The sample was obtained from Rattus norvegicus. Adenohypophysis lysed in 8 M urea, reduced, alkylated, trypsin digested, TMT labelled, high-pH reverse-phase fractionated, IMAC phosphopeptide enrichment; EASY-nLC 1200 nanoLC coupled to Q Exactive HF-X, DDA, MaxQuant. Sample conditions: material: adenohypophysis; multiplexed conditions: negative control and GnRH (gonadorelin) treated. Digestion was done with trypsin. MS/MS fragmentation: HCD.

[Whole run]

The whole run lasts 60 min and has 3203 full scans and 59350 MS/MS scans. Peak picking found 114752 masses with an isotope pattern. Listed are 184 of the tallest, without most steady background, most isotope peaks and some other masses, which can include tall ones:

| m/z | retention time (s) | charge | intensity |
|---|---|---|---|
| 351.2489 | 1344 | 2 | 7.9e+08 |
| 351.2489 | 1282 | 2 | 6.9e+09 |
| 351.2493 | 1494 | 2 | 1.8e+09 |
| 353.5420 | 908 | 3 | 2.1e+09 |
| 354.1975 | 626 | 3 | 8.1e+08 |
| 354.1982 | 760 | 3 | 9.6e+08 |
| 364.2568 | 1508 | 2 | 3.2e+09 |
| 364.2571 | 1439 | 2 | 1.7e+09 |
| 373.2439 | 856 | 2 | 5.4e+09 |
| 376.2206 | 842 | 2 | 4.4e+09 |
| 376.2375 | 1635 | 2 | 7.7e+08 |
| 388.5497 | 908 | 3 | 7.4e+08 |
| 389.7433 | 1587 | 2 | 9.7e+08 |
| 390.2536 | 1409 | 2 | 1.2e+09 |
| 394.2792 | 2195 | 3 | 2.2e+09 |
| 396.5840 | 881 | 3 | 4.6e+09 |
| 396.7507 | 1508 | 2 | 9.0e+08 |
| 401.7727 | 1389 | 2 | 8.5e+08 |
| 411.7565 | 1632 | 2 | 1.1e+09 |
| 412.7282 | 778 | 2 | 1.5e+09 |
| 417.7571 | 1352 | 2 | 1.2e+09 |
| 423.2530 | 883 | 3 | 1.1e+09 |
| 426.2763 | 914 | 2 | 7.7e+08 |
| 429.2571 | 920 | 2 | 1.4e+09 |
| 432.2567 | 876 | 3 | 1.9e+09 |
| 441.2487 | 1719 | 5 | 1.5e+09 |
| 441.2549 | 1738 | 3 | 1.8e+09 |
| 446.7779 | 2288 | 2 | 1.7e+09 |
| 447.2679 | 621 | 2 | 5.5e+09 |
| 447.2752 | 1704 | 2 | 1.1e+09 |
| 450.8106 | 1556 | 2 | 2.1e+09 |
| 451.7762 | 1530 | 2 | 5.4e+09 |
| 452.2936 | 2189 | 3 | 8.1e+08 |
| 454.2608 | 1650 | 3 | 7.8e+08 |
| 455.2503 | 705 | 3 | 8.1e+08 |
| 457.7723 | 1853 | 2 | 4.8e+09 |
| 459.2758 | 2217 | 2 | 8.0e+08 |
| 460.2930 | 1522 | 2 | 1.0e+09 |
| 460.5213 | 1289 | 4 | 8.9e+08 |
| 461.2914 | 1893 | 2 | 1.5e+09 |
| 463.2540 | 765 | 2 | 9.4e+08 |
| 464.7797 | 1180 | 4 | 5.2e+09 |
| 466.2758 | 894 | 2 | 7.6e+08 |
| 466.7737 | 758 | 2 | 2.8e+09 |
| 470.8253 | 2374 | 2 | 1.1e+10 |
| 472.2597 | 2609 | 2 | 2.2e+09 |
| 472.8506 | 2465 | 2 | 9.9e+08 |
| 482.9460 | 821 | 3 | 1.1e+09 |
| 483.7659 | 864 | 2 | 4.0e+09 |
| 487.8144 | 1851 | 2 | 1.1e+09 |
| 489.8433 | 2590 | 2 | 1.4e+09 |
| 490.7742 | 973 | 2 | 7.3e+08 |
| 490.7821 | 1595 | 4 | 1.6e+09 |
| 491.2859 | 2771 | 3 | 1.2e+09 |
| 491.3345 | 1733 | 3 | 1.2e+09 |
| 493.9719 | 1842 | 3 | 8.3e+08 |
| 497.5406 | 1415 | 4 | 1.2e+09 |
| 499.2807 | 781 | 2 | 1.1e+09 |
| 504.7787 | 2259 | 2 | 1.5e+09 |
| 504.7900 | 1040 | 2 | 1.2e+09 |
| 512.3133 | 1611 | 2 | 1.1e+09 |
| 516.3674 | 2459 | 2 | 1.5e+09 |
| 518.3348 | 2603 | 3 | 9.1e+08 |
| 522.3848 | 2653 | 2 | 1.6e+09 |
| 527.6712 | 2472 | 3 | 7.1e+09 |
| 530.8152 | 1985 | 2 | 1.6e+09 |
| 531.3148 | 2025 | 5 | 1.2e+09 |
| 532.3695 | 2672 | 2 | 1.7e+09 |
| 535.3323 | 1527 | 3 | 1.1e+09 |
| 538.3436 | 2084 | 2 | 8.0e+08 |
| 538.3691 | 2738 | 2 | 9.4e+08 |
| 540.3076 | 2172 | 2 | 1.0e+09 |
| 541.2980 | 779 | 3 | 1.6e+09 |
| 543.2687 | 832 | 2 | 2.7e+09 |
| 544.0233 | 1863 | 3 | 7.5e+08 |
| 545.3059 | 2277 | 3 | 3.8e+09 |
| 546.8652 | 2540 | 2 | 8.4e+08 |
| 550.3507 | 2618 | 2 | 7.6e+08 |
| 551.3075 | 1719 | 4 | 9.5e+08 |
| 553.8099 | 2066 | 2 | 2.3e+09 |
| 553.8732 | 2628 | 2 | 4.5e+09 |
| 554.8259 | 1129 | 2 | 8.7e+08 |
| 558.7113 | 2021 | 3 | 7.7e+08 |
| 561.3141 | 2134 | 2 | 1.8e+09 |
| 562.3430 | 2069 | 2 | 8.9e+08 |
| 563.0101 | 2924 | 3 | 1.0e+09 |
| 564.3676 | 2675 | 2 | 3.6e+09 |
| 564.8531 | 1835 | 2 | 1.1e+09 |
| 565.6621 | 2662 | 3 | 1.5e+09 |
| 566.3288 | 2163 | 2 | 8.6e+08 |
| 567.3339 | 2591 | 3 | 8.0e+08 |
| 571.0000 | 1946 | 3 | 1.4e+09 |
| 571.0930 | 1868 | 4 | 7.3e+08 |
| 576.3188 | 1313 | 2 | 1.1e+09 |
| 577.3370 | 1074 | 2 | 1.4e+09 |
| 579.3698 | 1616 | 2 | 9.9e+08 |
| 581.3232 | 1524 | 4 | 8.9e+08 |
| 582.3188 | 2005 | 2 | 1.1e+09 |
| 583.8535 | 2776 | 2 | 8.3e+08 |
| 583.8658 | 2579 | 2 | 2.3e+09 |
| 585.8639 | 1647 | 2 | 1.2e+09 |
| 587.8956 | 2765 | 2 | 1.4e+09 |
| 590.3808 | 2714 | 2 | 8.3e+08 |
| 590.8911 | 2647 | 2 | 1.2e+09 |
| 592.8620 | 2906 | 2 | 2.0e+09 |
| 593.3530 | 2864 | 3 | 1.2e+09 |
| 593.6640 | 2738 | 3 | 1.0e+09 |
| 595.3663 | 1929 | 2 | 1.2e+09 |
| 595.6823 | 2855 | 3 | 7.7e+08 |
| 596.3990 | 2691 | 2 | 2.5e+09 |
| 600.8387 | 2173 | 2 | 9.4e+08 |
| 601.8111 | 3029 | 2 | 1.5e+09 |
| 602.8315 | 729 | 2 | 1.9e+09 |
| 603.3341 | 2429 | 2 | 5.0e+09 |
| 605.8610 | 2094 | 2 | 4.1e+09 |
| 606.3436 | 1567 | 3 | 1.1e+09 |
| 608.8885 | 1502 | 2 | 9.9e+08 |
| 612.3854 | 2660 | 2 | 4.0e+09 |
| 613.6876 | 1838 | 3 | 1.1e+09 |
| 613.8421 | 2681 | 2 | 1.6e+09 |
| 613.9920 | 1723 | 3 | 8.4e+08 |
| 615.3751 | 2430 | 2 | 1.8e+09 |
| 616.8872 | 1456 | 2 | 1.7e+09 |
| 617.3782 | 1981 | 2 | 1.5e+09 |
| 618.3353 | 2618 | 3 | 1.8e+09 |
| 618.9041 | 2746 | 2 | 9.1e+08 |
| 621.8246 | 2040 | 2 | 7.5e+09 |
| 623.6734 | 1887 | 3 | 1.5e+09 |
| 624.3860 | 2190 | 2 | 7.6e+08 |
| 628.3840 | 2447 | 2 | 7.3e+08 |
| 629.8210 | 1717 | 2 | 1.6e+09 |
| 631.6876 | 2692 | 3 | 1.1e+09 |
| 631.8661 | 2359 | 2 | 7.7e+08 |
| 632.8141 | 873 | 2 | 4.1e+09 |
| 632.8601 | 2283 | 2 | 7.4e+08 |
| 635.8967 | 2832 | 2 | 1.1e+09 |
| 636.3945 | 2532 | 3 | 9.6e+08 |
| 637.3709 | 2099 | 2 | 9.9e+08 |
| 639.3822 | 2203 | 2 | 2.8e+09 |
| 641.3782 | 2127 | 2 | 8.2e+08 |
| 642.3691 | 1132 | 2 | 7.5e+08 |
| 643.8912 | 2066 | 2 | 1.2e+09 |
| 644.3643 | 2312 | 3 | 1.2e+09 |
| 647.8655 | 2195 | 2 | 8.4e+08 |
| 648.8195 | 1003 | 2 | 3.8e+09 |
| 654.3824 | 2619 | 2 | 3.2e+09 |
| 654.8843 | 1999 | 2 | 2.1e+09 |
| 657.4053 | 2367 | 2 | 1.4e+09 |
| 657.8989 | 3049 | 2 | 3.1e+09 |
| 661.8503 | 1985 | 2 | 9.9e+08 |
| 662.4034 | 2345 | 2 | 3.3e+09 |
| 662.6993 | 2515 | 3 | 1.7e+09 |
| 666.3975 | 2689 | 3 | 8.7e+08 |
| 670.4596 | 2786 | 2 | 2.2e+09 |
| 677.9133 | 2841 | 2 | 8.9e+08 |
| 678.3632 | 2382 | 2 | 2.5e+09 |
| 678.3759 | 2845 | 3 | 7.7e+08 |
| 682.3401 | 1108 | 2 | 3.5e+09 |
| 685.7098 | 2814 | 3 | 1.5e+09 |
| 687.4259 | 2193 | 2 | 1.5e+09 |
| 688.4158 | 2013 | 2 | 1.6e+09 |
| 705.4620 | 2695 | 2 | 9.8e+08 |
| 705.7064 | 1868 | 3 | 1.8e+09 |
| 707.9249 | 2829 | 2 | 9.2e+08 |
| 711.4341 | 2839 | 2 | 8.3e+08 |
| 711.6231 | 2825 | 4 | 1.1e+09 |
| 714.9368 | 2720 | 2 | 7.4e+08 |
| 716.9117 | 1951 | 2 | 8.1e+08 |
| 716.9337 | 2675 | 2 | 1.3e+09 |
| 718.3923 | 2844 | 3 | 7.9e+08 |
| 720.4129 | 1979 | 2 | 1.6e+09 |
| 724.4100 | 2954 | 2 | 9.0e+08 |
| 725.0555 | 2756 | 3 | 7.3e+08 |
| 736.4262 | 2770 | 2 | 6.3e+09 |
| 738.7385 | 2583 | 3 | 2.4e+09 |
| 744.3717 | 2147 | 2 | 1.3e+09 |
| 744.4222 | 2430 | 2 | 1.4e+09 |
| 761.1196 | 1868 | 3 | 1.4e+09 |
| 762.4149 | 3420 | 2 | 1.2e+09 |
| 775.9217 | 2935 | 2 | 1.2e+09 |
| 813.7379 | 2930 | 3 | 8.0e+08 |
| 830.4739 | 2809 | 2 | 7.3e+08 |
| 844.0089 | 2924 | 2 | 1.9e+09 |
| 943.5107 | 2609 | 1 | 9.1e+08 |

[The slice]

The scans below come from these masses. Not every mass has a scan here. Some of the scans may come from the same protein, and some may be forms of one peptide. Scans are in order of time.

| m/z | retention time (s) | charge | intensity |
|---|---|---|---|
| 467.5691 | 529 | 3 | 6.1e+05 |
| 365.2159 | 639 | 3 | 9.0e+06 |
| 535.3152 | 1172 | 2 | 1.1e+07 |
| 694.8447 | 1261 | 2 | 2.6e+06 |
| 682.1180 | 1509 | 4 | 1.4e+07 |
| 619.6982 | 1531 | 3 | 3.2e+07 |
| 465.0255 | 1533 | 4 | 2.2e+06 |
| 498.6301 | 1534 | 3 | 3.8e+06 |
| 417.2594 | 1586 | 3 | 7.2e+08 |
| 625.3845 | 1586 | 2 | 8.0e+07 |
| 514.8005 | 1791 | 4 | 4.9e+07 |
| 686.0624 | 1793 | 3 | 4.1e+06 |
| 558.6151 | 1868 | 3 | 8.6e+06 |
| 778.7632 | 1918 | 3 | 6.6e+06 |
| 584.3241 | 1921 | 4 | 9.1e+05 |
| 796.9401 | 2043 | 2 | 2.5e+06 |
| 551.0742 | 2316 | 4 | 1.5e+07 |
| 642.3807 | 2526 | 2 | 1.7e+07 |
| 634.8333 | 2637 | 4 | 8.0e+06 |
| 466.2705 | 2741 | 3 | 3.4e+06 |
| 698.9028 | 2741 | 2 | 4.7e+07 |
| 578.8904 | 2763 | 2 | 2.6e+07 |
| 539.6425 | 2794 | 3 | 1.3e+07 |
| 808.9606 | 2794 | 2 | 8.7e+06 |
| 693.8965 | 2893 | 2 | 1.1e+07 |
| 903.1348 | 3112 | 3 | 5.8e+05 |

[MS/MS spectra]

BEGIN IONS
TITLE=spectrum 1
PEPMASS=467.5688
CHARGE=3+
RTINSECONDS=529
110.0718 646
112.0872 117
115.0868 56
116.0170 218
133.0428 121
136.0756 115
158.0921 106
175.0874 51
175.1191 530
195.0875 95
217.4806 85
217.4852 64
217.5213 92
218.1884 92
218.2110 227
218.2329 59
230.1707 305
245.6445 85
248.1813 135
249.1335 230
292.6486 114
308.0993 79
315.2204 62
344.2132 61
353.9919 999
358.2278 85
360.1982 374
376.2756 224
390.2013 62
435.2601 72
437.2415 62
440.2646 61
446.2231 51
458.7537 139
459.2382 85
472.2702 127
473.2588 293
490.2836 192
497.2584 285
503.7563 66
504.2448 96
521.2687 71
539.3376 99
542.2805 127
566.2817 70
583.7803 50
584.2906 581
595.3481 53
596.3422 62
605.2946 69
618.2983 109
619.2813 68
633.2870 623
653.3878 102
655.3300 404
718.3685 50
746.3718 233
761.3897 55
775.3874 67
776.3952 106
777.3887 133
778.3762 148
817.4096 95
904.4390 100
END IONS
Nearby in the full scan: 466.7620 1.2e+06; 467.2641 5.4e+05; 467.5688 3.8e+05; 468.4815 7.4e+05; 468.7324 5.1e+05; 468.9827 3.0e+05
Fragment assignments: 110.0718 is H immonium | 112.0872 is R-NH3 immonium | 133.0428 is C(cam) immonium | 158.0921 is y1-NH3+ | 175.1191 is y1+ | 195.0875 is int HG | 230.1707 is whole tag | 249.1335 is y4++ | 292.6486 is y5++ | 358.2278 is b1+ | 360.1982 is y3+ | 473.2588 is b2+ | 497.2584 is y4+ | 566.2817 is y5-H2O+ | 584.2906 is y5+ | 605.2946 is a3+ | 633.2870 is b3+ | 655.3300 is y6+ | 746.3718 is b4+ | 817.4096 is b5+ | 904.4390 is b6+
Call: [TMT6plex]-QDC[Carbamidomethyl]LASHGQR
Reliability: very high
Protein: Tectonic family member 1 (Tctn1, D4A3L5)

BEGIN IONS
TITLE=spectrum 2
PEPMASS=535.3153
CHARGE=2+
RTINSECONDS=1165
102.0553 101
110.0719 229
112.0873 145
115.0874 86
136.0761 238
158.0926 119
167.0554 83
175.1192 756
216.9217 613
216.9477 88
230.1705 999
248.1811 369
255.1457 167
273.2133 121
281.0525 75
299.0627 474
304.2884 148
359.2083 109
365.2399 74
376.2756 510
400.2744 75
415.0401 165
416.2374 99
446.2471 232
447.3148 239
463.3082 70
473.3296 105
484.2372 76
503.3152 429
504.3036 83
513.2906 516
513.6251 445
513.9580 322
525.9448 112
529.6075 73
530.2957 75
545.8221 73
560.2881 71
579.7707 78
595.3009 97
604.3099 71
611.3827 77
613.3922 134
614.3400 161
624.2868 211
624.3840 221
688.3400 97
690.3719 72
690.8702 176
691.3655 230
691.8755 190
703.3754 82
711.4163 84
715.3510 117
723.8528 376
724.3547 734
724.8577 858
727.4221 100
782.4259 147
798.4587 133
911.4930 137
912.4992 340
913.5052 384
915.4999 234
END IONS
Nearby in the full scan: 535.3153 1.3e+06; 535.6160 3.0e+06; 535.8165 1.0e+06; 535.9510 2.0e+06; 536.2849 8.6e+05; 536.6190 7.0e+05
Fragment assignments: 102.0553 is E immonium | 112.0873 is R-NH3 immonium | 158.0926 is y1-NH3+ | 175.1192 is y1+ | 230.1705 is whole tag | 446.2471 is b2+ | 614.3400 is b4+ | 624.3840 is y6+ | 711.4163 is y7+ | 782.4259 is b6+
Call: [TMT6plex]-ESPAPALR
Reliability: moderate
Protein: Zinc finger protein 57 (Zfp57, A0JPK3), if the peptide is right

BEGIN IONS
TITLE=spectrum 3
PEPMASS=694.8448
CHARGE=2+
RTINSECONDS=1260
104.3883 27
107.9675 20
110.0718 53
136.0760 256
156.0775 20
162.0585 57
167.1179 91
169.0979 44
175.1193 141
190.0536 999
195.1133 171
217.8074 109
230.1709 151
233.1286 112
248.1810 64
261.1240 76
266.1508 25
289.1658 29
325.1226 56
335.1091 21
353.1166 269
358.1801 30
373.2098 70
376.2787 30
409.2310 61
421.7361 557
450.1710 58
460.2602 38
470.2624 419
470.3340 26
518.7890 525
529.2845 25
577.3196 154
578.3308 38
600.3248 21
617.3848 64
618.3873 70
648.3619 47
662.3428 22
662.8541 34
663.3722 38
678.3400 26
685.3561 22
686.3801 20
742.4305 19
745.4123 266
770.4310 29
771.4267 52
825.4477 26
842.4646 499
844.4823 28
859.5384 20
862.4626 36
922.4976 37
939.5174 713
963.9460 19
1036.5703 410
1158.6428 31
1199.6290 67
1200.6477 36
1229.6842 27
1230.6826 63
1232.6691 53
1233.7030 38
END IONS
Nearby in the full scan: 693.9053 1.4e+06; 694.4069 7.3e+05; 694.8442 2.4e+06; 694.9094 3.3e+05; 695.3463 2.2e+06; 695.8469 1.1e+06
Fragment assignments: 110.0718 is H immonium | 136.0760 is Y immonium | 162.0585 is a1+ | 167.1179 is int PP-CO | 169.0979 is int PA | 175.1193 is y1+ | 190.0536 is b1+ | 195.1133 is int PP | 233.1286 is int YP-CO | 261.1240 is int YP | 266.1508 is int PPA | 325.1226 is a2+ | 335.1091 is b2-H2O+ | 353.1166 is b2+ | 373.2098 is y7++ | 409.2310 is y3+ | 421.7361 is y8++ | 450.1710 is b3+ | 470.2624 is y9++ | 518.7890 is y10++ | 577.3196 is y5+ | 600.3248 is y11++ | 648.3619 is y6+ | 745.4123 is y7+ | 842.4646 is y8+ | 922.4976 is y9-NH3+ | 939.5174 is y9+ | 1036.5703 is y10+ | 1199.6290 is y11+
Call: [Acetyl]-M[Oxidation]YPPPPAPAPHR
Reliability: very high
Protein: Endoplasmic reticulum mannosyl-oligosaccharide 1,2-alpha-mannosidase (Man1b1, B2GUY0)

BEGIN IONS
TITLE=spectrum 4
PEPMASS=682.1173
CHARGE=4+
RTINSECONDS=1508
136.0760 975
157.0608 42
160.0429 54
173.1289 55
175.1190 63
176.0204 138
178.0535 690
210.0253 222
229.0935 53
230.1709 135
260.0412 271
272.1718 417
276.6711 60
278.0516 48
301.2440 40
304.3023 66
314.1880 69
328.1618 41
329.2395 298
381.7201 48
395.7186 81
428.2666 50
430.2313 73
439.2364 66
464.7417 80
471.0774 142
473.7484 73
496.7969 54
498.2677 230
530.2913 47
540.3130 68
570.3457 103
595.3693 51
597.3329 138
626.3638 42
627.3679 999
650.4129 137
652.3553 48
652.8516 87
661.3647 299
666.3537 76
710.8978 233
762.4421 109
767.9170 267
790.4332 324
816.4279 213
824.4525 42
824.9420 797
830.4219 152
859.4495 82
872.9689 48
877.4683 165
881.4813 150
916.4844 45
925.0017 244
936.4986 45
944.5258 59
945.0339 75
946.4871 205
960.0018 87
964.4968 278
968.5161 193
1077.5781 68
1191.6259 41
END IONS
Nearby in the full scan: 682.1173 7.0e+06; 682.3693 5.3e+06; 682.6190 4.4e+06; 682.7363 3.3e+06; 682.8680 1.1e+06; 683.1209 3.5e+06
Fragment assignments: 136.0760 is Y immonium | 175.1190 is y1+ | 229.0935 is int NN | 230.1709 is whole tag | 272.1718 is y2+ | 301.2440 is a1+ | 328.1618 is int NNV | 329.2395 is b1+ | 428.2666 is y5++ | 496.7969 is y6++ | 498.2677 is y4+ | 540.3130 is y7++ | 570.3457 is b4+ | 597.3329 is y8++ | 627.3679 is b5+ | 652.3553 is y9-H2O++ | 652.8516 is y9-NH3++ | 661.3647 is y9++ | 710.8978 is y10++ | 762.4421 is a6+ | 767.9170 is y11++ | 790.4332 is b6+ | 816.4279 is y12-NH3++ | 824.9420 is y12++ | 859.4495 is b7-H2O+ | 872.9689 is y13-NH3++ | 877.4683 is b7+ | 881.4813 is y13++ | 916.4844 is y14-NH3++ | 925.0017 is y14++ | 936.4986 is a8+ | 946.4871 is b8-H2O+ | 960.0018 is y15-NH3++ | 964.4968 is b8+ | 968.5161 is y15++ | 1077.5781 is b9+ | 1191.6259 is b10+
Call: [TMT6plex]-VPSGGYSSINNVQNSHK[TMT6plex]PEPR
Reliability: very high
Protein: Endoplasmic reticulum mannosyl-oligosaccharide 1,2-alpha-mannosidase (Man1b1, B2GUY0)

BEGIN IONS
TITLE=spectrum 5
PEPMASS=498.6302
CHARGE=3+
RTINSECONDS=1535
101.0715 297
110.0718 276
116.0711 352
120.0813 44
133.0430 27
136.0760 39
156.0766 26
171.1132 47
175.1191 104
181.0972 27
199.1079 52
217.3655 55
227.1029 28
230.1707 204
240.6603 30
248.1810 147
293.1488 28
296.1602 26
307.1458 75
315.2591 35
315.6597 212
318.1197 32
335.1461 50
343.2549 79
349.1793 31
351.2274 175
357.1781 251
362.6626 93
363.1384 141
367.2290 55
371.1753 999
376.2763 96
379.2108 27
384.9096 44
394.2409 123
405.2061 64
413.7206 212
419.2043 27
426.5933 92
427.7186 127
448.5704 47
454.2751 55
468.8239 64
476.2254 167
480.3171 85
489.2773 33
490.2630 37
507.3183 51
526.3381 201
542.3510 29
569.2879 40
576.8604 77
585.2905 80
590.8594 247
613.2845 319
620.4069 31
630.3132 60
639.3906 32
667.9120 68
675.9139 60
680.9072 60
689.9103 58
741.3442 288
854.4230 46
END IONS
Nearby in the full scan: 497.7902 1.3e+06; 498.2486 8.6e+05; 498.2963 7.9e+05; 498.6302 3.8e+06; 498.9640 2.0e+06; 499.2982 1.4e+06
Fragment assignments: 110.0718 is H immonium | 116.0711 is y1+ | 199.1079 is y2-H2O+ | 230.1707 is whole tag | 240.6603 is b2++ | 296.1602 is y3-H2O+ | 315.2591 is a1+ | 343.2549 is b1+ | 468.8239 is b4++ | 480.3171 is b2+ | 526.3381 is b5++ | 590.8594 is b6++ | 639.3906 is b7++ | 680.9072 is b8-H2O++ | 689.9103 is b8++
Call: [TMT6plex]-IHVK[TMT6plex]DEPTP
Reliability: very high
Protein: Dehydrogenase/reductase 13 (Dhrs13, A0ABK0LED0)

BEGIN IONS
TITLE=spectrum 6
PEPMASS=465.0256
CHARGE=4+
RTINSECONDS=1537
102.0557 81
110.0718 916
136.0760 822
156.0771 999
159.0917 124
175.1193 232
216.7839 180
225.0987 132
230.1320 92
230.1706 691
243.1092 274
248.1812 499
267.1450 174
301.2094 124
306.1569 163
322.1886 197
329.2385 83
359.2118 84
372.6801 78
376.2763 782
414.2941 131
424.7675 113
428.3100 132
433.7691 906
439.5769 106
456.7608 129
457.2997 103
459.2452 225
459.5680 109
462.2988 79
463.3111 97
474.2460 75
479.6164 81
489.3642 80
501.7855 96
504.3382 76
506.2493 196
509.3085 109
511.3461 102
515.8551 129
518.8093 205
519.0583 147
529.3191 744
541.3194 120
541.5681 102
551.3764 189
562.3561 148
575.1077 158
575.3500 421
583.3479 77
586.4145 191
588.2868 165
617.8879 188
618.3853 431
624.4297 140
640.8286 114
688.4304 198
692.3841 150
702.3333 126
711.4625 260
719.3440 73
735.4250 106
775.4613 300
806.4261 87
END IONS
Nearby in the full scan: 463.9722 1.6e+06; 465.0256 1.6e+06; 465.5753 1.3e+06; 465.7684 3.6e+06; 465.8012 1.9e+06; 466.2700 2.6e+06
Fragment assignments: 102.0557 is E immonium | 136.0760 is Y immonium | 230.1706 is whole tag | 359.2118 is b1+ | 376.2763 is y1+ | 489.3642 is y2+ | 506.2493 is b2+ | 515.8551 is y5++ | 551.3764 is y6++ | 586.4145 is y3+
Call: [TMT6plex]-EM[Oxidation]YSASK[TMT6plex]PLK[TMT6plex]
Reliability: very high
Protein: Adenosylhomocysteinase (Ahcy, P10760)

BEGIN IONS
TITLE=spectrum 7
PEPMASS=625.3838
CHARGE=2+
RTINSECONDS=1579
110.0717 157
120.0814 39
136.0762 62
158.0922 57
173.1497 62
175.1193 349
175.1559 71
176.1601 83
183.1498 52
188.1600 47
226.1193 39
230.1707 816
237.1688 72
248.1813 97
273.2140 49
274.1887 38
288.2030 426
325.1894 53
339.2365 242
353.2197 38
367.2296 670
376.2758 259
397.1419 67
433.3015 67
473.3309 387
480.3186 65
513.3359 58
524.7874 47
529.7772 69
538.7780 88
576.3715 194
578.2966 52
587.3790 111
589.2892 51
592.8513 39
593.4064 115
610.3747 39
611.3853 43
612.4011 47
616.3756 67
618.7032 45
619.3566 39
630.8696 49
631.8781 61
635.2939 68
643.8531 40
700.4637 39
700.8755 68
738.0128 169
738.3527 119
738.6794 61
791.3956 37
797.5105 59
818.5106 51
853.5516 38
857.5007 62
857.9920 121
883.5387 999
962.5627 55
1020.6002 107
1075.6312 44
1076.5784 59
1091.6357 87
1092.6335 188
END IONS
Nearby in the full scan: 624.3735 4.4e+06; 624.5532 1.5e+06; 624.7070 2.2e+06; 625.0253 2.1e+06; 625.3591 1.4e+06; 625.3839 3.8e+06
Fragment assignments: 110.0717 is H immonium | 158.0922 is y1-NH3+ | 175.1193 is y1+ | 230.1707 is whole tag | 288.2030 is y2+ | 339.2365 is a1+ | 353.2197 is b4++ | 367.2296 is b1+ | 616.3756 is precursor-H2O++ | 818.5106 is b5+ | 883.5387 is y8+ | 962.5627 is b7+
Call: [TMT6plex]-HPQLLSGIR
Reliability: very high
Protein: Adenosylhomocysteinase (Ahcy, P10760)

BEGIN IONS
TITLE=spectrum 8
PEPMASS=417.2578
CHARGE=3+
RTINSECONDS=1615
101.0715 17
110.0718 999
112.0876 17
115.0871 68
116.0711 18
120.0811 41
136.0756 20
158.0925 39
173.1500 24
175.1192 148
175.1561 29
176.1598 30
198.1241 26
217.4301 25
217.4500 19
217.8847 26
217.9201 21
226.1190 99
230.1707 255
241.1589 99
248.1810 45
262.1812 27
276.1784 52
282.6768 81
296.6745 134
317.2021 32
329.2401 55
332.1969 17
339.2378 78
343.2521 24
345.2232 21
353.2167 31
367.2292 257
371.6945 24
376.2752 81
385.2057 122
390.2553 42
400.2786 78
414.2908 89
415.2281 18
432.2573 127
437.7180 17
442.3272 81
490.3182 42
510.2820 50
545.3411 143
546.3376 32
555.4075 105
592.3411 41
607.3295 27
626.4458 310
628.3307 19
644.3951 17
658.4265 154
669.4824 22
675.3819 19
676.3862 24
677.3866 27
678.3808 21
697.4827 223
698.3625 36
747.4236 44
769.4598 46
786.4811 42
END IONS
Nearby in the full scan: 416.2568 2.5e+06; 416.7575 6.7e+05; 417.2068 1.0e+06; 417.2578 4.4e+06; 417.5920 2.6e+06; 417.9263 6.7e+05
The same neutral mass as scan 7, at another charge. Shared peaks include scan 7's b1+, b4++ and y1+.
Fragment assignments: 101.0715 is Q immonium | 110.0718 is H immonium | 112.0876 is R-NH3 immonium | 158.0925 is y1-NH3+ | 175.1192 is y1+ | 198.1241 is int PQ-CO | 226.1190 is int PQ | 230.1707 is whole tag | 296.6745 is b3++ | 339.2378 is a1+ | 345.2232 is y3+ | 353.2167 is b4++ | 367.2292 is b1+ | 415.2281 is y4-NH3+ | 432.2573 is y4+ | 545.3411 is y5+ | 592.3411 is b3+ | 658.4265 is y6+ | 769.4598 is y7-NH3+ | 786.4811 is y7+
Call: [TMT6plex]-HPQLLSGIR
Reliability: very high
Protein: Adenosylhomocysteinase (Ahcy, P10760)

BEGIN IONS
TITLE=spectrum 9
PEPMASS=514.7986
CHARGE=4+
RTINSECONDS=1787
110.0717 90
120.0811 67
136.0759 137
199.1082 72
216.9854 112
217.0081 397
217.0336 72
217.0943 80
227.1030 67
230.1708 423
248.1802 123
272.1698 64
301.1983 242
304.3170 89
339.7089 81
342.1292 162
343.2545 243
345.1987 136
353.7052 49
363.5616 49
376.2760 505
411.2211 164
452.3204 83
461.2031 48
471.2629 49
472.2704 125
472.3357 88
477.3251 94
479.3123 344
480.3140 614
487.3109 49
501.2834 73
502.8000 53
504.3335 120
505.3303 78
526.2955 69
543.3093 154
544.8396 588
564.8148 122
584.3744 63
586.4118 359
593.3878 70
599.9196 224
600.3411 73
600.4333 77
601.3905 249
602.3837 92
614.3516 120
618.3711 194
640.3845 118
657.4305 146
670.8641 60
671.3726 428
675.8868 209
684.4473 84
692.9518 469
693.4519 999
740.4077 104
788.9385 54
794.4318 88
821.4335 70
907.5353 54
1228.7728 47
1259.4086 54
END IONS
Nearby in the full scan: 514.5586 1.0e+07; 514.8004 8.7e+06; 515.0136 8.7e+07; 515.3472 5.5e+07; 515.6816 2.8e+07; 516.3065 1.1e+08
Fragment assignments: 110.0717 is H immonium | 120.0811 is F immonium | 230.1708 is whole tag | 342.1292 is int PED | 343.2545 is b1+ | 353.7052 is b4++ | 363.5616 is y5+++ | 376.2760 is y1+ | 411.2211 is b5++ | 452.3204 is a2+ | 480.3140 is b2+ | 487.3109 is y2-H2O+ | 526.2955 is y9+++ | 544.8396 is y5++ | 618.3711 is y6++ | 675.8868 is y7++ | 740.4077 is y8++ | 788.9385 is y9++ | 821.4335 is b5+
Call: [TMT6plex]-LHPEDFPEK[TMT6plex]EK[TMT6plex]
Reliability: very high
Protein: NADH dehydrogenase [ubiquinone] 1 subunit C2 (Ndufc2, A6I691)

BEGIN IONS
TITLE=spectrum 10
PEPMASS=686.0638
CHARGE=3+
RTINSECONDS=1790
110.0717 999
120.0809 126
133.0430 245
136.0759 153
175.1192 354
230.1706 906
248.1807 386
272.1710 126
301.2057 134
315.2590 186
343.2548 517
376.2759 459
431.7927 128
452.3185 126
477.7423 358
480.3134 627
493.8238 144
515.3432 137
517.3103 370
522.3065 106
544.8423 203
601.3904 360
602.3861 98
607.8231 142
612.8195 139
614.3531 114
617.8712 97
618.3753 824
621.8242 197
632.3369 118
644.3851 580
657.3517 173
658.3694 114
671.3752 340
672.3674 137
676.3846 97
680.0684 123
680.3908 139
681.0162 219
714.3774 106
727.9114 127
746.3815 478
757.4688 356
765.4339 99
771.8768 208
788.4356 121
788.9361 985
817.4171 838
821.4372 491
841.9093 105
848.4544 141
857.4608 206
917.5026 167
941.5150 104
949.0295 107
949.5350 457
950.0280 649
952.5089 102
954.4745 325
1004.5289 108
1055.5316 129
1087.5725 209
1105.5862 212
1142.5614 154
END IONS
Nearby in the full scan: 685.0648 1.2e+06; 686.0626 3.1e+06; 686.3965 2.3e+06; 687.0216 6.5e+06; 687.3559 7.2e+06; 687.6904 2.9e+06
The same neutral mass as scan 9, in a different charge state and at about the same time. Recurring here: scan 9's b1+, b2+, b5+, y1+, y5++, y6++ and y9++.
Fragment assignments: 110.0717 is H immonium | 120.0809 is F immonium | 230.1706 is whole tag | 315.2590 is a1+ | 343.2548 is b1+ | 376.2759 is y1+ | 431.7927 is y3++ | 452.3185 is a2+ | 480.3134 is b2+ | 544.8423 is y5++ | 618.3753 is y6++ | 680.3908 is precursor-NH3+++ | 788.9361 is y9++ | 821.4372 is b5+ | 848.4544 is y10-H2O++ | 857.4608 is y10++
Call: [TMT6plex]-LHPEDFPEK[TMT6plex]EK[TMT6plex]
Reliability: very high
Protein: NADH dehydrogenase [ubiquinone] 1 subunit C2 (Ndufc2, A6I691)

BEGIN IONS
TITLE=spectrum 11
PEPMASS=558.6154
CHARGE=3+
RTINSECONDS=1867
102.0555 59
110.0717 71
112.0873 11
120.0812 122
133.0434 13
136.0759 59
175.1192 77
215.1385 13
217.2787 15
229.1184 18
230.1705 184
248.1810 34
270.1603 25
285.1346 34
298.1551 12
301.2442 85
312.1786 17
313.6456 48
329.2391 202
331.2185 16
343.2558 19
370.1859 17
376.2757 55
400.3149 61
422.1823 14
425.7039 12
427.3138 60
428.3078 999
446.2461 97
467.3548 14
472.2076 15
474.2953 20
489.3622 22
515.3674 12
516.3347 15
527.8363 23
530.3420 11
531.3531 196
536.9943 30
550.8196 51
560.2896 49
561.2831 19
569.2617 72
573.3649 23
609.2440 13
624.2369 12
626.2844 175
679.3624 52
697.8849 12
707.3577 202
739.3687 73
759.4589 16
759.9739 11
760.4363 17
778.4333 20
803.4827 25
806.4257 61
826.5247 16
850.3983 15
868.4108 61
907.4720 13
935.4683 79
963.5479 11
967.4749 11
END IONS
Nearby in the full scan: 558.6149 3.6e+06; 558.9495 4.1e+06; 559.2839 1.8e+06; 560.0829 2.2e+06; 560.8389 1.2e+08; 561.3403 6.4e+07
Fragment assignments: 102.0555 is E immonium | 110.0717 is H immonium | 112.0873 is R-NH3 immonium | 120.0812 is F immonium | 133.0434 is C(cam) immonium | 175.1192 is y1+ | 230.1705 is whole tag | 285.1346 is y4++ | 312.1786 is y2+ | 313.6456 is y5++ | 331.2185 is b1+ | 370.1859 is y6++ | 425.7039 is y7-H2O++ | 446.2461 is b2+ | 472.2076 is y3+ | 560.2896 is b4+ | 569.2617 is y4+ | 626.2844 is y5+ | 679.3624 is a5+ | 707.3577 is b5+ | 739.3687 is y6+ | 778.4333 is a6+ | 806.4257 is b6+ | 850.3983 is y7-H2O+ | 868.4108 is y7+ | 907.4720 is a7+ | 935.4683 is b7+ | 967.4749 is y8+
Call: [TMT6plex]-TN[Deamidated]GGFVELGPC[Carbamidomethyl]HR
Reliability: very high
Protein: N-acetylgalactosaminyltransferase 7 (Galnt7, Q9R0C5)

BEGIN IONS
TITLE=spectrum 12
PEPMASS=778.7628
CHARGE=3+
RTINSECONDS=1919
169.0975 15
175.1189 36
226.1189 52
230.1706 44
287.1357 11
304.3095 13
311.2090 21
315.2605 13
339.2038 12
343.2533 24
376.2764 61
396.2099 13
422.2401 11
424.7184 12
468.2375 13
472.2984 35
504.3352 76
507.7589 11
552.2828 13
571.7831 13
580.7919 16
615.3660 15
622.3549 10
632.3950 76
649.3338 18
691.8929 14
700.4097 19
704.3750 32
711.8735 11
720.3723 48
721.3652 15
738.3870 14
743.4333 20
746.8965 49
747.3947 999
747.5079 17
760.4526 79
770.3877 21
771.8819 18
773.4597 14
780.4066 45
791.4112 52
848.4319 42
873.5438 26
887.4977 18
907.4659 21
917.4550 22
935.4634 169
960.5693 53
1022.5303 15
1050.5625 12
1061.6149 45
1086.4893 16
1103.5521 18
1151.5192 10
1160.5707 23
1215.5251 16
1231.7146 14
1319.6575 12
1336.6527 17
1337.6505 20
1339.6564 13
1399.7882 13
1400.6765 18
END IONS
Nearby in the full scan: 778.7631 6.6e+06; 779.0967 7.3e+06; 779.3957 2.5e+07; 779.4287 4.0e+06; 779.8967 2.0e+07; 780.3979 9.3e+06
Fragment assignments: 226.1189 is int PAG | 230.1706 is whole tag | 287.1357 is int SAAG | 339.2038 is int PAGL | 376.2764 is y1+ | 504.3352 is y2+ | 615.3660 is y3-NH3+ | 632.3950 is y3+ | 649.3338 is b5+ | 691.8929 is y11-NH3++ | 700.4097 is y11++ | 720.3723 is b6+ | 760.4526 is y4+ | 791.4112 is b7+ | 848.4319 is b8+ | 873.5438 is y5+ | 907.4659 is a9+ | 917.4550 is b9-H2O+ | 935.4634 is b9+ | 960.5693 is y6+ | 1061.6149 is y7+ | 1103.5521 is b11+ | 1160.5707 is b12+ | 1231.7146 is y9+
Call: [TMT6plex]-SASSSAAGSPAGLTSLQQQK[TMT6plex]
Reliability: very high
Protein: Vacuolar protein sorting-associated protein 37A (Vps37a, A6JPV3)
Likely also present: [TMT6plex]-LESTLNYGM[Oxidation]ER (2+), giving 175.1189 is y1+ | 472.2984 is b2+ | 773.4597 is b5+ | 1050.5625 is b7+ | 1086.4893 is y9+ | 1215.5251 is y10+

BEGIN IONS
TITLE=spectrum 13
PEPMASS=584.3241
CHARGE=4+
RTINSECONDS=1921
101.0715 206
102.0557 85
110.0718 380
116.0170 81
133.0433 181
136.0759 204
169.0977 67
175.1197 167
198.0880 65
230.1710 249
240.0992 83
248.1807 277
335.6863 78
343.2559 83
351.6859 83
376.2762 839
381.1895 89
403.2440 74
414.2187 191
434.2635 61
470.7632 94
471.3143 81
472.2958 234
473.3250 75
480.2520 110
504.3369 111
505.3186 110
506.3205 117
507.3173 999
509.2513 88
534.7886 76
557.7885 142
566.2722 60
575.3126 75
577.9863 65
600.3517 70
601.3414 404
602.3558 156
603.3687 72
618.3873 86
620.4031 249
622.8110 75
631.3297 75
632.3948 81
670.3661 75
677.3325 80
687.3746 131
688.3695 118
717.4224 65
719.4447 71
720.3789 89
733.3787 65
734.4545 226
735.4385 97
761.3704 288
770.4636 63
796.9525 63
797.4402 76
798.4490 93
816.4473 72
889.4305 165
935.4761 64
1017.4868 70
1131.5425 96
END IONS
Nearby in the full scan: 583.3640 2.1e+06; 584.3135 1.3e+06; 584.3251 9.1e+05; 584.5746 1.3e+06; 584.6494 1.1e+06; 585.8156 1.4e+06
Same neutral mass as scan 12, in a different charge state and at about the same time. The peaks in common include scan 12's b6+, b9+, y1+, y2+ and y3+.
Fragment assignments: 101.0715 is Q immonium | 230.1710 is whole tag | 376.2762 is y1+ | 504.3369 is y2+ | 631.3297 is b5-H2O+ | 632.3948 is y3+ | 720.3789 is b6+ | 935.4761 is b9+
Call: [TMT6plex]-SASSSAAGSPAGLTSLQQQK[TMT6plex]
Reliability: high
Protein: Vacuolar protein sorting-associated protein 37A (Vps37a, A6JPV3)
Likely also present: [TMT6plex]-IEEC[Carbamidomethyl]QQNIMK[TMT6plex] (3+), giving 472.2958 is b2+ | 507.3173 is y2+ | 601.3414 is b3+ | 620.4031 is y3+ | 761.3704 is b4+ | 889.4305 is b5+ | 1017.4868 is b6+ | 1131.5425 is b7+

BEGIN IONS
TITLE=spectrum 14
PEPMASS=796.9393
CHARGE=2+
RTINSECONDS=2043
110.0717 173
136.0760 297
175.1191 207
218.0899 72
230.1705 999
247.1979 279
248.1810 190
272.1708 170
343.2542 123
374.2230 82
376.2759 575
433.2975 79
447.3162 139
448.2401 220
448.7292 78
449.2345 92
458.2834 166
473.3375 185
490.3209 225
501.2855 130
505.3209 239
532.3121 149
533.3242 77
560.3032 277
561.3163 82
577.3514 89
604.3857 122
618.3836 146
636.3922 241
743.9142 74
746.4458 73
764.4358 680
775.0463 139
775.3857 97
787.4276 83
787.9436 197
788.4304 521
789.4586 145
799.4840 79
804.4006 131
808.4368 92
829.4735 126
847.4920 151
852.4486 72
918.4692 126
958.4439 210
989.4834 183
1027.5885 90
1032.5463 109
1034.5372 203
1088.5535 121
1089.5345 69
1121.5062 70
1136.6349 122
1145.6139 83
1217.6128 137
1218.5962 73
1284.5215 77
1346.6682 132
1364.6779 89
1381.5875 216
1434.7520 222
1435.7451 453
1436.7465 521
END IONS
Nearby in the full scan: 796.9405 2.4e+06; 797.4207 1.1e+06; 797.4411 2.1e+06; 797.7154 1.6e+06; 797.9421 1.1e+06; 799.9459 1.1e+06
Fragment assignments: 230.1705 is whole tag | 376.2759 is y1+ | 448.2401 is b1+ | 505.3209 is y2+ | 533.3242 is a2+ | 561.3163 is b2+ | 604.3857 is y3+ | 787.9436 is precursor-H2O++ | 788.4304 is precursor-NH3++ | 789.4586 is y5+ | 804.4006 is b4+ | 918.4692 is b5+ | 989.4834 is b6+ | 1032.5463 is y7+ | 1088.5535 is b7+ | 1145.6139 is y8+ | 1217.6128 is b8+
Call: [TMT6plex]-W[Dioxidation]LNENAVEK[TMT6plex]
Reliability: high
Protein: Adenosylhomocysteinase (Ahcy, P10760)

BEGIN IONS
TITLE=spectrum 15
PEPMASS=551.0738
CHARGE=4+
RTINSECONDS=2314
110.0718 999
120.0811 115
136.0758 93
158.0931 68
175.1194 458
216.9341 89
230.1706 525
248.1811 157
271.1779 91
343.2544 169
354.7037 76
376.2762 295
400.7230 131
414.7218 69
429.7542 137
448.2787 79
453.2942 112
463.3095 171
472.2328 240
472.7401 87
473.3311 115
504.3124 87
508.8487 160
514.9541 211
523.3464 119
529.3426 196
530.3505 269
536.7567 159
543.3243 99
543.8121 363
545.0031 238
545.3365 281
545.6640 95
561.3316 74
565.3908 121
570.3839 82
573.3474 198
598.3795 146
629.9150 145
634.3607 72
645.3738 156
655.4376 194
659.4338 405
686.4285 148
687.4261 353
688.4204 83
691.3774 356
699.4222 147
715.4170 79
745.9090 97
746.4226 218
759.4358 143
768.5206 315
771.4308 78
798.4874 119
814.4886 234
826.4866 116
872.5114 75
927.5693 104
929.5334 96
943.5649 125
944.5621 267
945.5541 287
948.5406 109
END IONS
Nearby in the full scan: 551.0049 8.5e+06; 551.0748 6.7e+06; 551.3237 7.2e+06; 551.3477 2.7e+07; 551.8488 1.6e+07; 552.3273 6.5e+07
Fragment assignments: 110.0718 is H immonium | 120.0811 is F immonium | 230.1706 is whole tag | 376.2762 is y1+ | 414.7218 is b5++ | 448.2787 is b2+ | 463.3095 is y2+ | 472.2328 is b6++ | 504.3124 is y9+++ | 508.8487 is y5++ | 514.9541 is b9+++ | 536.7567 is b7++ | 565.3908 is y6++ | 629.9150 is y7++ | 634.3607 is b3+ | 659.4338 is y4+ | 687.4261 is y8++ | 691.3774 is b4+ | 715.4170 is int DELK[TMT6plex]
Call: [TMT6plex]-FAWGHDELK[TMT6plex]PVSK[TMT6plex]
Reliability: very high
Protein: Endoplasmic reticulum mannosyl-oligosaccharide 1,2-alpha-mannosidase (Man1b1, B2GUY0)

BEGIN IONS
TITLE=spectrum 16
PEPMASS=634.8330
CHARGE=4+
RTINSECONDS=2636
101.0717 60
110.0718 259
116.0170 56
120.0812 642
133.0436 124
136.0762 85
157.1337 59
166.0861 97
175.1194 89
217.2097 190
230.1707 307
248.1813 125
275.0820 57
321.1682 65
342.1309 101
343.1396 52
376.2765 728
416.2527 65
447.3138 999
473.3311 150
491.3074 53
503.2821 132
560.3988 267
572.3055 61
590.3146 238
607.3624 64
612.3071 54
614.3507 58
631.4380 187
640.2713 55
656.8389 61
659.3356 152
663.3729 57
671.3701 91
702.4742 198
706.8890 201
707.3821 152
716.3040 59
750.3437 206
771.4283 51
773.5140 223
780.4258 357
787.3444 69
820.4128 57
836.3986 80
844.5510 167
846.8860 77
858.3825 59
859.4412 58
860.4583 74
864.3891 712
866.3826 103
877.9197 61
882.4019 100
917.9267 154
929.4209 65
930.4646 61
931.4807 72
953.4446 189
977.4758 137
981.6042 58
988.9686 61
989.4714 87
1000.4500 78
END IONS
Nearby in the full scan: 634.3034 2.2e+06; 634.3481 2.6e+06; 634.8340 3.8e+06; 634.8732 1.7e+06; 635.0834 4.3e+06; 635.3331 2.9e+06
Fragment assignments: 101.0717 is Q immonium | 110.0718 is H immonium | 120.0812 is F immonium | 133.0436 is C(cam) immonium | 230.1707 is whole tag | 275.0820 is int C[Carbamidomethyl]N | 376.2765 is y1+ | 416.2527 is b1+ | 447.3138 is y2+ | 491.3074 is y8++ | 503.2821 is b2+ | 560.3988 is y3+ | 572.3055 is b3-H2O+ | 590.3146 is b3+ | 631.4380 is y4+ | 663.3729 is y11++ | 702.4742 is y5+ | 706.8890 is y12++ | 750.3437 is b4+ | 771.4283 is y13-H2O++ | 773.5140 is y6+ | 780.4258 is y13++ | 836.3986 is a5+ | 844.5510 is y7+ | 846.8860 is b12++ | 864.3891 is b5+ | 882.4019 is b13++ | 917.9267 is b14++ | 953.4446 is b15++ | 977.4758 is b6+ | 981.6042 is y8+ | 988.9686 is b16++ | 989.4714 is b16++ 13C
Call: [TMT6plex]-WSSC[Carbamidomethyl]NIFSTQDHAAAAIAK[TMT6plex]
Reliability: very high
Protein: Adenosylhomocysteinase (Ahcy, P10760)

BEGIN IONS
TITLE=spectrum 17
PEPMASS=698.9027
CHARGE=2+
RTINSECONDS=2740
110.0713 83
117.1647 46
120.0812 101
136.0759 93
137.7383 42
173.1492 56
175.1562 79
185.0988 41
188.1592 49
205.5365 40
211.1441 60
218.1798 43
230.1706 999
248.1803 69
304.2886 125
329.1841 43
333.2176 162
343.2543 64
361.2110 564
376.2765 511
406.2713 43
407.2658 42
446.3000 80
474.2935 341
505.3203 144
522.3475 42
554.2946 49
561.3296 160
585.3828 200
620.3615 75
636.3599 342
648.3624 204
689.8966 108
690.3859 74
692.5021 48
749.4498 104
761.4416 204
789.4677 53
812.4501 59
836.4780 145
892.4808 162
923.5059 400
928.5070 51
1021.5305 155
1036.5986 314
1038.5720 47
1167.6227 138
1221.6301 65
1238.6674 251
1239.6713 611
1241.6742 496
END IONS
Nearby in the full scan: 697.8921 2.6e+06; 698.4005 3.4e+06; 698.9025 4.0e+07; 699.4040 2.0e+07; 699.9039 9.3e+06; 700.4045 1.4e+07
Fragment assignments: 230.1706 is whole tag | 333.2176 is a1+ | 361.2110 is b1+ | 376.2765 is y1+ | 446.3000 is a2+ | 474.2935 is b2+ | 505.3203 is y2+ | 561.3296 is b3+ | 620.3615 is a4+ | 636.3599 is y3+ | 648.3624 is b4+ | 689.8966 is precursor-H2O++ | 690.3859 is precursor-NH3++ | 749.4498 is y4+ | 761.4416 is b5+ | 836.4780 is y5+ | 892.4808 is b6+ | 923.5059 is y6+ | 1021.5305 is b7+ | 1036.5986 is y7+
Call: [TMT6plex]-MLSSIMEK[TMT6plex]
Reliability: very high
Protein: Adenylate kinase isoenzyme 1 (Ak1, P39069)

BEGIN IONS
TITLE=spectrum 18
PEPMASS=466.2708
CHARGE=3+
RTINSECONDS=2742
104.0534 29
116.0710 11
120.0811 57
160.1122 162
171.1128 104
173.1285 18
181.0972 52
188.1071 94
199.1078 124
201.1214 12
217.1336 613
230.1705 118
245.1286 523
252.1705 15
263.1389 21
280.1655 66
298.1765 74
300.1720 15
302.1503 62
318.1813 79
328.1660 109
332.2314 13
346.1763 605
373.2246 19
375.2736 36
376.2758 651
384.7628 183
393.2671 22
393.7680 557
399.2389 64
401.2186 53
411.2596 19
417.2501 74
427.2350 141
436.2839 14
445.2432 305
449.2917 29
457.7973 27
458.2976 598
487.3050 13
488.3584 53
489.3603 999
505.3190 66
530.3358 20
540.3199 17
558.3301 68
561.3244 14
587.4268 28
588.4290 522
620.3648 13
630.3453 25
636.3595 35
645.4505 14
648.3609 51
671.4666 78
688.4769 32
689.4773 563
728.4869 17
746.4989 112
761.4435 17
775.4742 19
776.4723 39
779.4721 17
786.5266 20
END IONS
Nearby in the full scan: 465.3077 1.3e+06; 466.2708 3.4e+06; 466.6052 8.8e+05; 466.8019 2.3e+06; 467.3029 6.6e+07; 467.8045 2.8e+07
The same neutral mass as scan 17, at another charge and at about the same time. Recurring here: scan 17's b3+, b4+, b5+, y1+, y2+ and y3+.
Fragment assignments: 104.0534 is M immonium | 230.1705 is whole tag | 376.2758 is y1+ | 487.3050 is y2-H2O+ | 505.3190 is y2+ | 561.3244 is b3+ | 620.3648 is a4+ | 630.3453 is b4-H2O+ | 636.3595 is y3+ | 648.3609 is b4+ | 761.4435 is b5+
Call: [TMT6plex]-MLSSIMEK[TMT6plex]
Reliability: high
Protein: Adenylate kinase isoenzyme 1 (Ak1, P39069)

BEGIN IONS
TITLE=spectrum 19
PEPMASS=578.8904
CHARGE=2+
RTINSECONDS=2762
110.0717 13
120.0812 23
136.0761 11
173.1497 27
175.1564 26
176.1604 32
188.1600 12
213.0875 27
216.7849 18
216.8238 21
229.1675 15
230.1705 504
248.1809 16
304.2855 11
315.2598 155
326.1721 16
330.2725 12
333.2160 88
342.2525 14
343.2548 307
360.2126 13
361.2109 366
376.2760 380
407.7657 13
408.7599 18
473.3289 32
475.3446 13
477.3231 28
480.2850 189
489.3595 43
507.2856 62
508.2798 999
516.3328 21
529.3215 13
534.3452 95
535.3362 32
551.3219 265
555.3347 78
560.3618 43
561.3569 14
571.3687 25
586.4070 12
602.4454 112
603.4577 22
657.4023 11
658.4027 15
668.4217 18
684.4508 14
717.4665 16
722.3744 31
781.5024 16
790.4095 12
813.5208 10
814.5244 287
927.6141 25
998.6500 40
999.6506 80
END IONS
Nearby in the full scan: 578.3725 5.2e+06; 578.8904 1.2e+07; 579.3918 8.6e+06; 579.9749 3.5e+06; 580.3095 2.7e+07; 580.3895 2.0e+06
Fragment assignments: -
Call: unknown

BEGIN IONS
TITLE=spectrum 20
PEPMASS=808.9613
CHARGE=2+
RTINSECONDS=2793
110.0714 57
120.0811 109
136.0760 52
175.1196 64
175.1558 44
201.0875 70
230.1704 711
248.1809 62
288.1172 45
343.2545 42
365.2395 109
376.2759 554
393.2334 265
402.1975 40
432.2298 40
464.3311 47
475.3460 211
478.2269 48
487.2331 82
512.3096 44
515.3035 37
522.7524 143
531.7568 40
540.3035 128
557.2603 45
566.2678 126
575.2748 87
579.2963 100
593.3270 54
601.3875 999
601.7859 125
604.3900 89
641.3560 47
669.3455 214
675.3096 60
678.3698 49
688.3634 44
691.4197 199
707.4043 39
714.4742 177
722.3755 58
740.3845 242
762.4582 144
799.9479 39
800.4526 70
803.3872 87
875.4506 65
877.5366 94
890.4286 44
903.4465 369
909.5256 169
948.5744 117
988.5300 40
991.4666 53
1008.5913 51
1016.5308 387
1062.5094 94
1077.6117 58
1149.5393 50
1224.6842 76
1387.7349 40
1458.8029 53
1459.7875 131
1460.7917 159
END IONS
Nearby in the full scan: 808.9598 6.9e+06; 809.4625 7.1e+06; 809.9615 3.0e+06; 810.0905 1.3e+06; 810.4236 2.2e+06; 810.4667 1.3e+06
Fragment assignments: 120.0811 is F immonium | 136.0760 is Y immonium | 201.0875 is int EA | 230.1704 is whole tag | 365.2395 is a1+ | 376.2759 is y1+ | 393.2334 is b1+ | 512.3096 is a2+ | 540.3035 is b2+ | 601.3875 is y3+ | 641.3560 is a3+ | 669.3455 is b3+ | 714.4742 is y4+ | 722.3755 is b4-H2O+ | 740.3845 is b4+ | 799.9479 is precursor-H2O++ | 800.4526 is precursor-NH3++ | 875.4506 is a5+ | 877.5366 is y5+ | 903.4465 is b5+ | 948.5744 is y6+ | 988.5300 is a6+ | 1016.5308 is b6+ | 1077.6117 is y7+ | 1224.6842 is y8+
Call: [TMT6plex]-YFEAYLPQK[TMT6plex]
Reliability: very high
Protein: 5-hydroxymethyl-dUMP N-hydrolase (Dnph1, O35820)

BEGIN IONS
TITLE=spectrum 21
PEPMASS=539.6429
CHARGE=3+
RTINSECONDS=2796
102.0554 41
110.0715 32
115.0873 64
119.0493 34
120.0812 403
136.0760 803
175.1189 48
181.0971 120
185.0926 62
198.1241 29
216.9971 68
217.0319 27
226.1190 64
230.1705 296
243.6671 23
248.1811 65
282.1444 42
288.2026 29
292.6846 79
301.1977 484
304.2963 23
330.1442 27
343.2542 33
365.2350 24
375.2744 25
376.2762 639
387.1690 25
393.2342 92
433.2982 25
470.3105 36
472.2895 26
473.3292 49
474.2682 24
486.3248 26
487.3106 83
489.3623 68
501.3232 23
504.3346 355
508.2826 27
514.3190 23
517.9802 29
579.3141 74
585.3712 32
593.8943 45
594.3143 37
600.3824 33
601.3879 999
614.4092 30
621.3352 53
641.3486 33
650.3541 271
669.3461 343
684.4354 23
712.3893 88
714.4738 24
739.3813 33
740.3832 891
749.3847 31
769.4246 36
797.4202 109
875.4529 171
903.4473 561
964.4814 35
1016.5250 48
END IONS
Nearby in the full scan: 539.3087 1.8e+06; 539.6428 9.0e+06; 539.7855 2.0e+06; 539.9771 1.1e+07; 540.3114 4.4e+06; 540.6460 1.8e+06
Same neutral mass as scan 20, in a different charge state and at about the same time. Recurring here: that scan's b1+, b3+, b4+, b5+, b6+, y1+, y3+ and y4+.
Fragment assignments: 102.0554 is E immonium | 120.0812 is F immonium | 136.0760 is Y immonium | 198.1241 is int PQ-CO | 226.1190 is int PQ | 230.1705 is whole tag | 292.6846 is y3-NH3++ | 301.1977 is y3++ | 365.2350 is a1+ | 376.2762 is y1+ | 393.2342 is b1+ | 486.3248 is y2-H2O+ | 487.3106 is y2-NH3+ | 504.3346 is y2+ | 601.3879 is y3+ | 641.3486 is a3+ | 669.3461 is b3+ | 712.3893 is a4+ | 714.4738 is y4+ | 740.3832 is b4+ | 875.4529 is a5+ | 903.4473 is b5+ | 1016.5250 is b6+
Call: [TMT6plex]-YFEAYLPQK[TMT6plex]
Reliability: very high
Protein: 5-hydroxymethyl-dUMP N-hydrolase (Dnph1, O35820)

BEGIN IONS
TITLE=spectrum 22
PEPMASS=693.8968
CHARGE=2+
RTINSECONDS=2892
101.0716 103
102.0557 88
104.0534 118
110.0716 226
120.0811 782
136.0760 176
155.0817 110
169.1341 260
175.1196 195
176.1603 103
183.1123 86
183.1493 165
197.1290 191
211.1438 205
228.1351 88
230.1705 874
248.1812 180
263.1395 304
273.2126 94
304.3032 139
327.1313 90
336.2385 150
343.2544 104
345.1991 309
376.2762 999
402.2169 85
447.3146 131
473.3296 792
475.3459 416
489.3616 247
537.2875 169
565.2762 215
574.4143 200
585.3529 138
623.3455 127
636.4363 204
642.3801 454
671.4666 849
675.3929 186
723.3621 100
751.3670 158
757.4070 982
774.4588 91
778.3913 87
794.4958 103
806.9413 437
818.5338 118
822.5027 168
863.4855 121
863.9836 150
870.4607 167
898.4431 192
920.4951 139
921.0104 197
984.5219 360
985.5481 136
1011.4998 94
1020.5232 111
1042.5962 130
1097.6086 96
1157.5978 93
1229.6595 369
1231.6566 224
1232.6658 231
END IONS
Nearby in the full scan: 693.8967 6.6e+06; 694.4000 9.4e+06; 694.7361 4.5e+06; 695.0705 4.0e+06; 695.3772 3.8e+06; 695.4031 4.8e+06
Fragment assignments: 120.0811 is F immonium | 136.0760 is Y immonium | 230.1705 is whole tag | 345.1991 is b1+ | 376.2762 is y1+ | 402.2169 is b2+ | 489.3616 is y2+ | 537.2875 is a3+ | 565.2762 is b3+ | 636.4363 is y3+ | 751.3670 is b4+ | 822.5027 is y4+ | 898.4431 is b5+ | 1011.4998 is b6+ | 1042.5962 is y6+
Call: [TMT6plex]-DGYWFLK[TMT6plex]
Reliability: very high
Protein: Disks large-associated protein 4 (Dlgap4, P97839)

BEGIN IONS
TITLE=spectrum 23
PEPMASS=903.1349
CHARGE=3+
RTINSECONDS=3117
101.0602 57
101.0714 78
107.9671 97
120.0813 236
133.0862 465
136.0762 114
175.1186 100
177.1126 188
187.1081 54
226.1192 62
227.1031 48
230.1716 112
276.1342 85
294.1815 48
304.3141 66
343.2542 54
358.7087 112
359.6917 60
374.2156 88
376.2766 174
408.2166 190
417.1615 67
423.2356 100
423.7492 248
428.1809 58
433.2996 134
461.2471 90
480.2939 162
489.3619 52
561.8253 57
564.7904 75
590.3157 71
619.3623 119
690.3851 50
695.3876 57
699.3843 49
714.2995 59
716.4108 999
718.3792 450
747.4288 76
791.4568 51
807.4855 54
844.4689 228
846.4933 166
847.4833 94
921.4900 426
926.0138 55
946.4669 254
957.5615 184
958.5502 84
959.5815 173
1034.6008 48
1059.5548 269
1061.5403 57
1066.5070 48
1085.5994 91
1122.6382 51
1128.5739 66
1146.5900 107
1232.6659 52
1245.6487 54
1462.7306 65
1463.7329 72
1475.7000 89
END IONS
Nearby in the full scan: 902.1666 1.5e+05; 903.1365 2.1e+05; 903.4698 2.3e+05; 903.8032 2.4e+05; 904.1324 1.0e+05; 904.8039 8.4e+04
Fragment assignments: 101.0714 is Q immonium | 120.0813 is F immonium | 175.1186 is y1+ | 187.1081 is int SV | 226.1192 is int QP | 230.1716 is whole tag | 276.1342 is int FQ | 294.1815 is int PPV | 343.2542 is b1+ | 358.7087 is y6++ | 417.1615 is int SVDD | 423.2356 is y3+ | 590.3157 is b3+ | 619.3623 is y5+ | 690.3851 is a4+ | 699.3843 is y6-NH3+ | 716.4108 is y6+ | 718.3792 is b4+ | 844.4689 is y7+ | 946.4669 is b6+ | 957.5615 is y8+ | 1059.5548 is b7+ | 1085.5994 is y9+ | 1128.5739 is b8-H2O+ | 1146.5900 is b8+ | 1232.6659 is y10+ | 1245.6487 is b9+ | 1462.7306 is y12+ | 1463.7329 is y12+ 13C | 1475.7000 is b11+
Call: [TMT6plex]-LSC[Carbamidomethyl]QPMLSVDDFQLQPPVTFR
Reliability: very high
Protein: Nucleoplasmin-3 (Npm3, D3ZYK9)

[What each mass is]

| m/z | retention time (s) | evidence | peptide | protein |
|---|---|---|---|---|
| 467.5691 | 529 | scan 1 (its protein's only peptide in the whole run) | [TMT6plex]-QDC[Carbamidomethyl]LASHGQR | Tctn1 (rests on one peptide) |
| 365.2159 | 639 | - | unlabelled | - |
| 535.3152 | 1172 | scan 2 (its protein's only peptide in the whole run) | [TMT6plex]-ESPAPALR (uncertain) | Zfp57, if the peptide is right (rests on one peptide) |
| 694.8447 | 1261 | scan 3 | [Acetyl]-M[Oxidation]YPPPPAPAPHR | Man1b1 |
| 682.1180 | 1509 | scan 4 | [TMT6plex]-VPSGGYSSINNVQNSHK[TMT6plex]PEPR | Man1b1 |
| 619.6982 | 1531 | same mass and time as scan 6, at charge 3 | [TMT6plex]-EM[Oxidation]YSASK[TMT6plex]PLK[TMT6plex] | Ahcy |
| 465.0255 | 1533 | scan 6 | [TMT6plex]-EM[Oxidation]YSASK[TMT6plex]PLK[TMT6plex] | Ahcy |
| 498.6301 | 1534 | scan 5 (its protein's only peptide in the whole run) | [TMT6plex]-IHVK[TMT6plex]DEPTP | Dhrs13 (rests on one peptide) |
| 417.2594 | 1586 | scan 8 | [TMT6plex]-HPQLLSGIR | Ahcy |
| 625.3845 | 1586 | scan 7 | [TMT6plex]-HPQLLSGIR | Ahcy |
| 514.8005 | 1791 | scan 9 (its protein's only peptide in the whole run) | [TMT6plex]-LHPEDFPEK[TMT6plex]EK[TMT6plex] | Ndufc2 (rests on one peptide) |
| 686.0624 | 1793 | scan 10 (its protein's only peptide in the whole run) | [TMT6plex]-LHPEDFPEK[TMT6plex]EK[TMT6plex] | Ndufc2 (rests on one peptide) |
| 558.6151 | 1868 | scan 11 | [TMT6plex]-TN[Deamidated]GGFVELGPC[Carbamidomethyl]HR | Galnt7 |
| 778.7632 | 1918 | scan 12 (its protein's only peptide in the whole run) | [TMT6plex]-SASSSAAGSPAGLTSLQQQK[TMT6plex] | Vps37a (rests on one peptide) |
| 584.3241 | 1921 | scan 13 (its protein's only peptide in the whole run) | [TMT6plex]-SASSSAAGSPAGLTSLQQQK[TMT6plex] | Vps37a (rests on one peptide) |
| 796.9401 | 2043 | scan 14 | [TMT6plex]-W[Dioxidation]LNENAVEK[TMT6plex] | Ahcy |
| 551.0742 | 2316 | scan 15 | [TMT6plex]-FAWGHDELK[TMT6plex]PVSK[TMT6plex] | Man1b1 |
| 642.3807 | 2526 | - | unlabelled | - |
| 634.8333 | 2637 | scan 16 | [TMT6plex]-WSSC[Carbamidomethyl]NIFSTQDHAAAAIAK[TMT6plex] | Ahcy |
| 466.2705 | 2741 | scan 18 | [TMT6plex]-MLSSIMEK[TMT6plex] | Ak1 |
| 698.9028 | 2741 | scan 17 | [TMT6plex]-MLSSIMEK[TMT6plex] | Ak1 |
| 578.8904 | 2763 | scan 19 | unlabelled | - |
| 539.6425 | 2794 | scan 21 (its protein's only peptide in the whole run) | [TMT6plex]-YFEAYLPQK[TMT6plex] | Dnph1 (rests on one peptide) |
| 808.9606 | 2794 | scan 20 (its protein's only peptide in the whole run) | [TMT6plex]-YFEAYLPQK[TMT6plex] | Dnph1 (rests on one peptide) |
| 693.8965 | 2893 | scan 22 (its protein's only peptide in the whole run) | [TMT6plex]-DGYWFLK[TMT6plex] | Dlgap4 (rests on one peptide) |
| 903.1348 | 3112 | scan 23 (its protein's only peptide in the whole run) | [TMT6plex]-LSC[Carbamidomethyl]QPMLSVDDFQLQPPVTFR | Npm3 (rests on one peptide) |

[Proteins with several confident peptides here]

- Scans 3, 4 and 15: 3 peptides of Endoplasmic reticulum mannosyl-oligosaccharide 1,2-alpha-mannosidase (Man1b1, B2GUY0). These scans cover residues 1-12, 225-237 and 591-611 of its 657 residues.
- Scans 6, 7, 8, 14 and 16: 4 peptides of Adenosylhomocysteinase (Ahcy, P10760). These scans cover residues 37-46, 76-94, 143-151 and 310-318 of its 432 residues.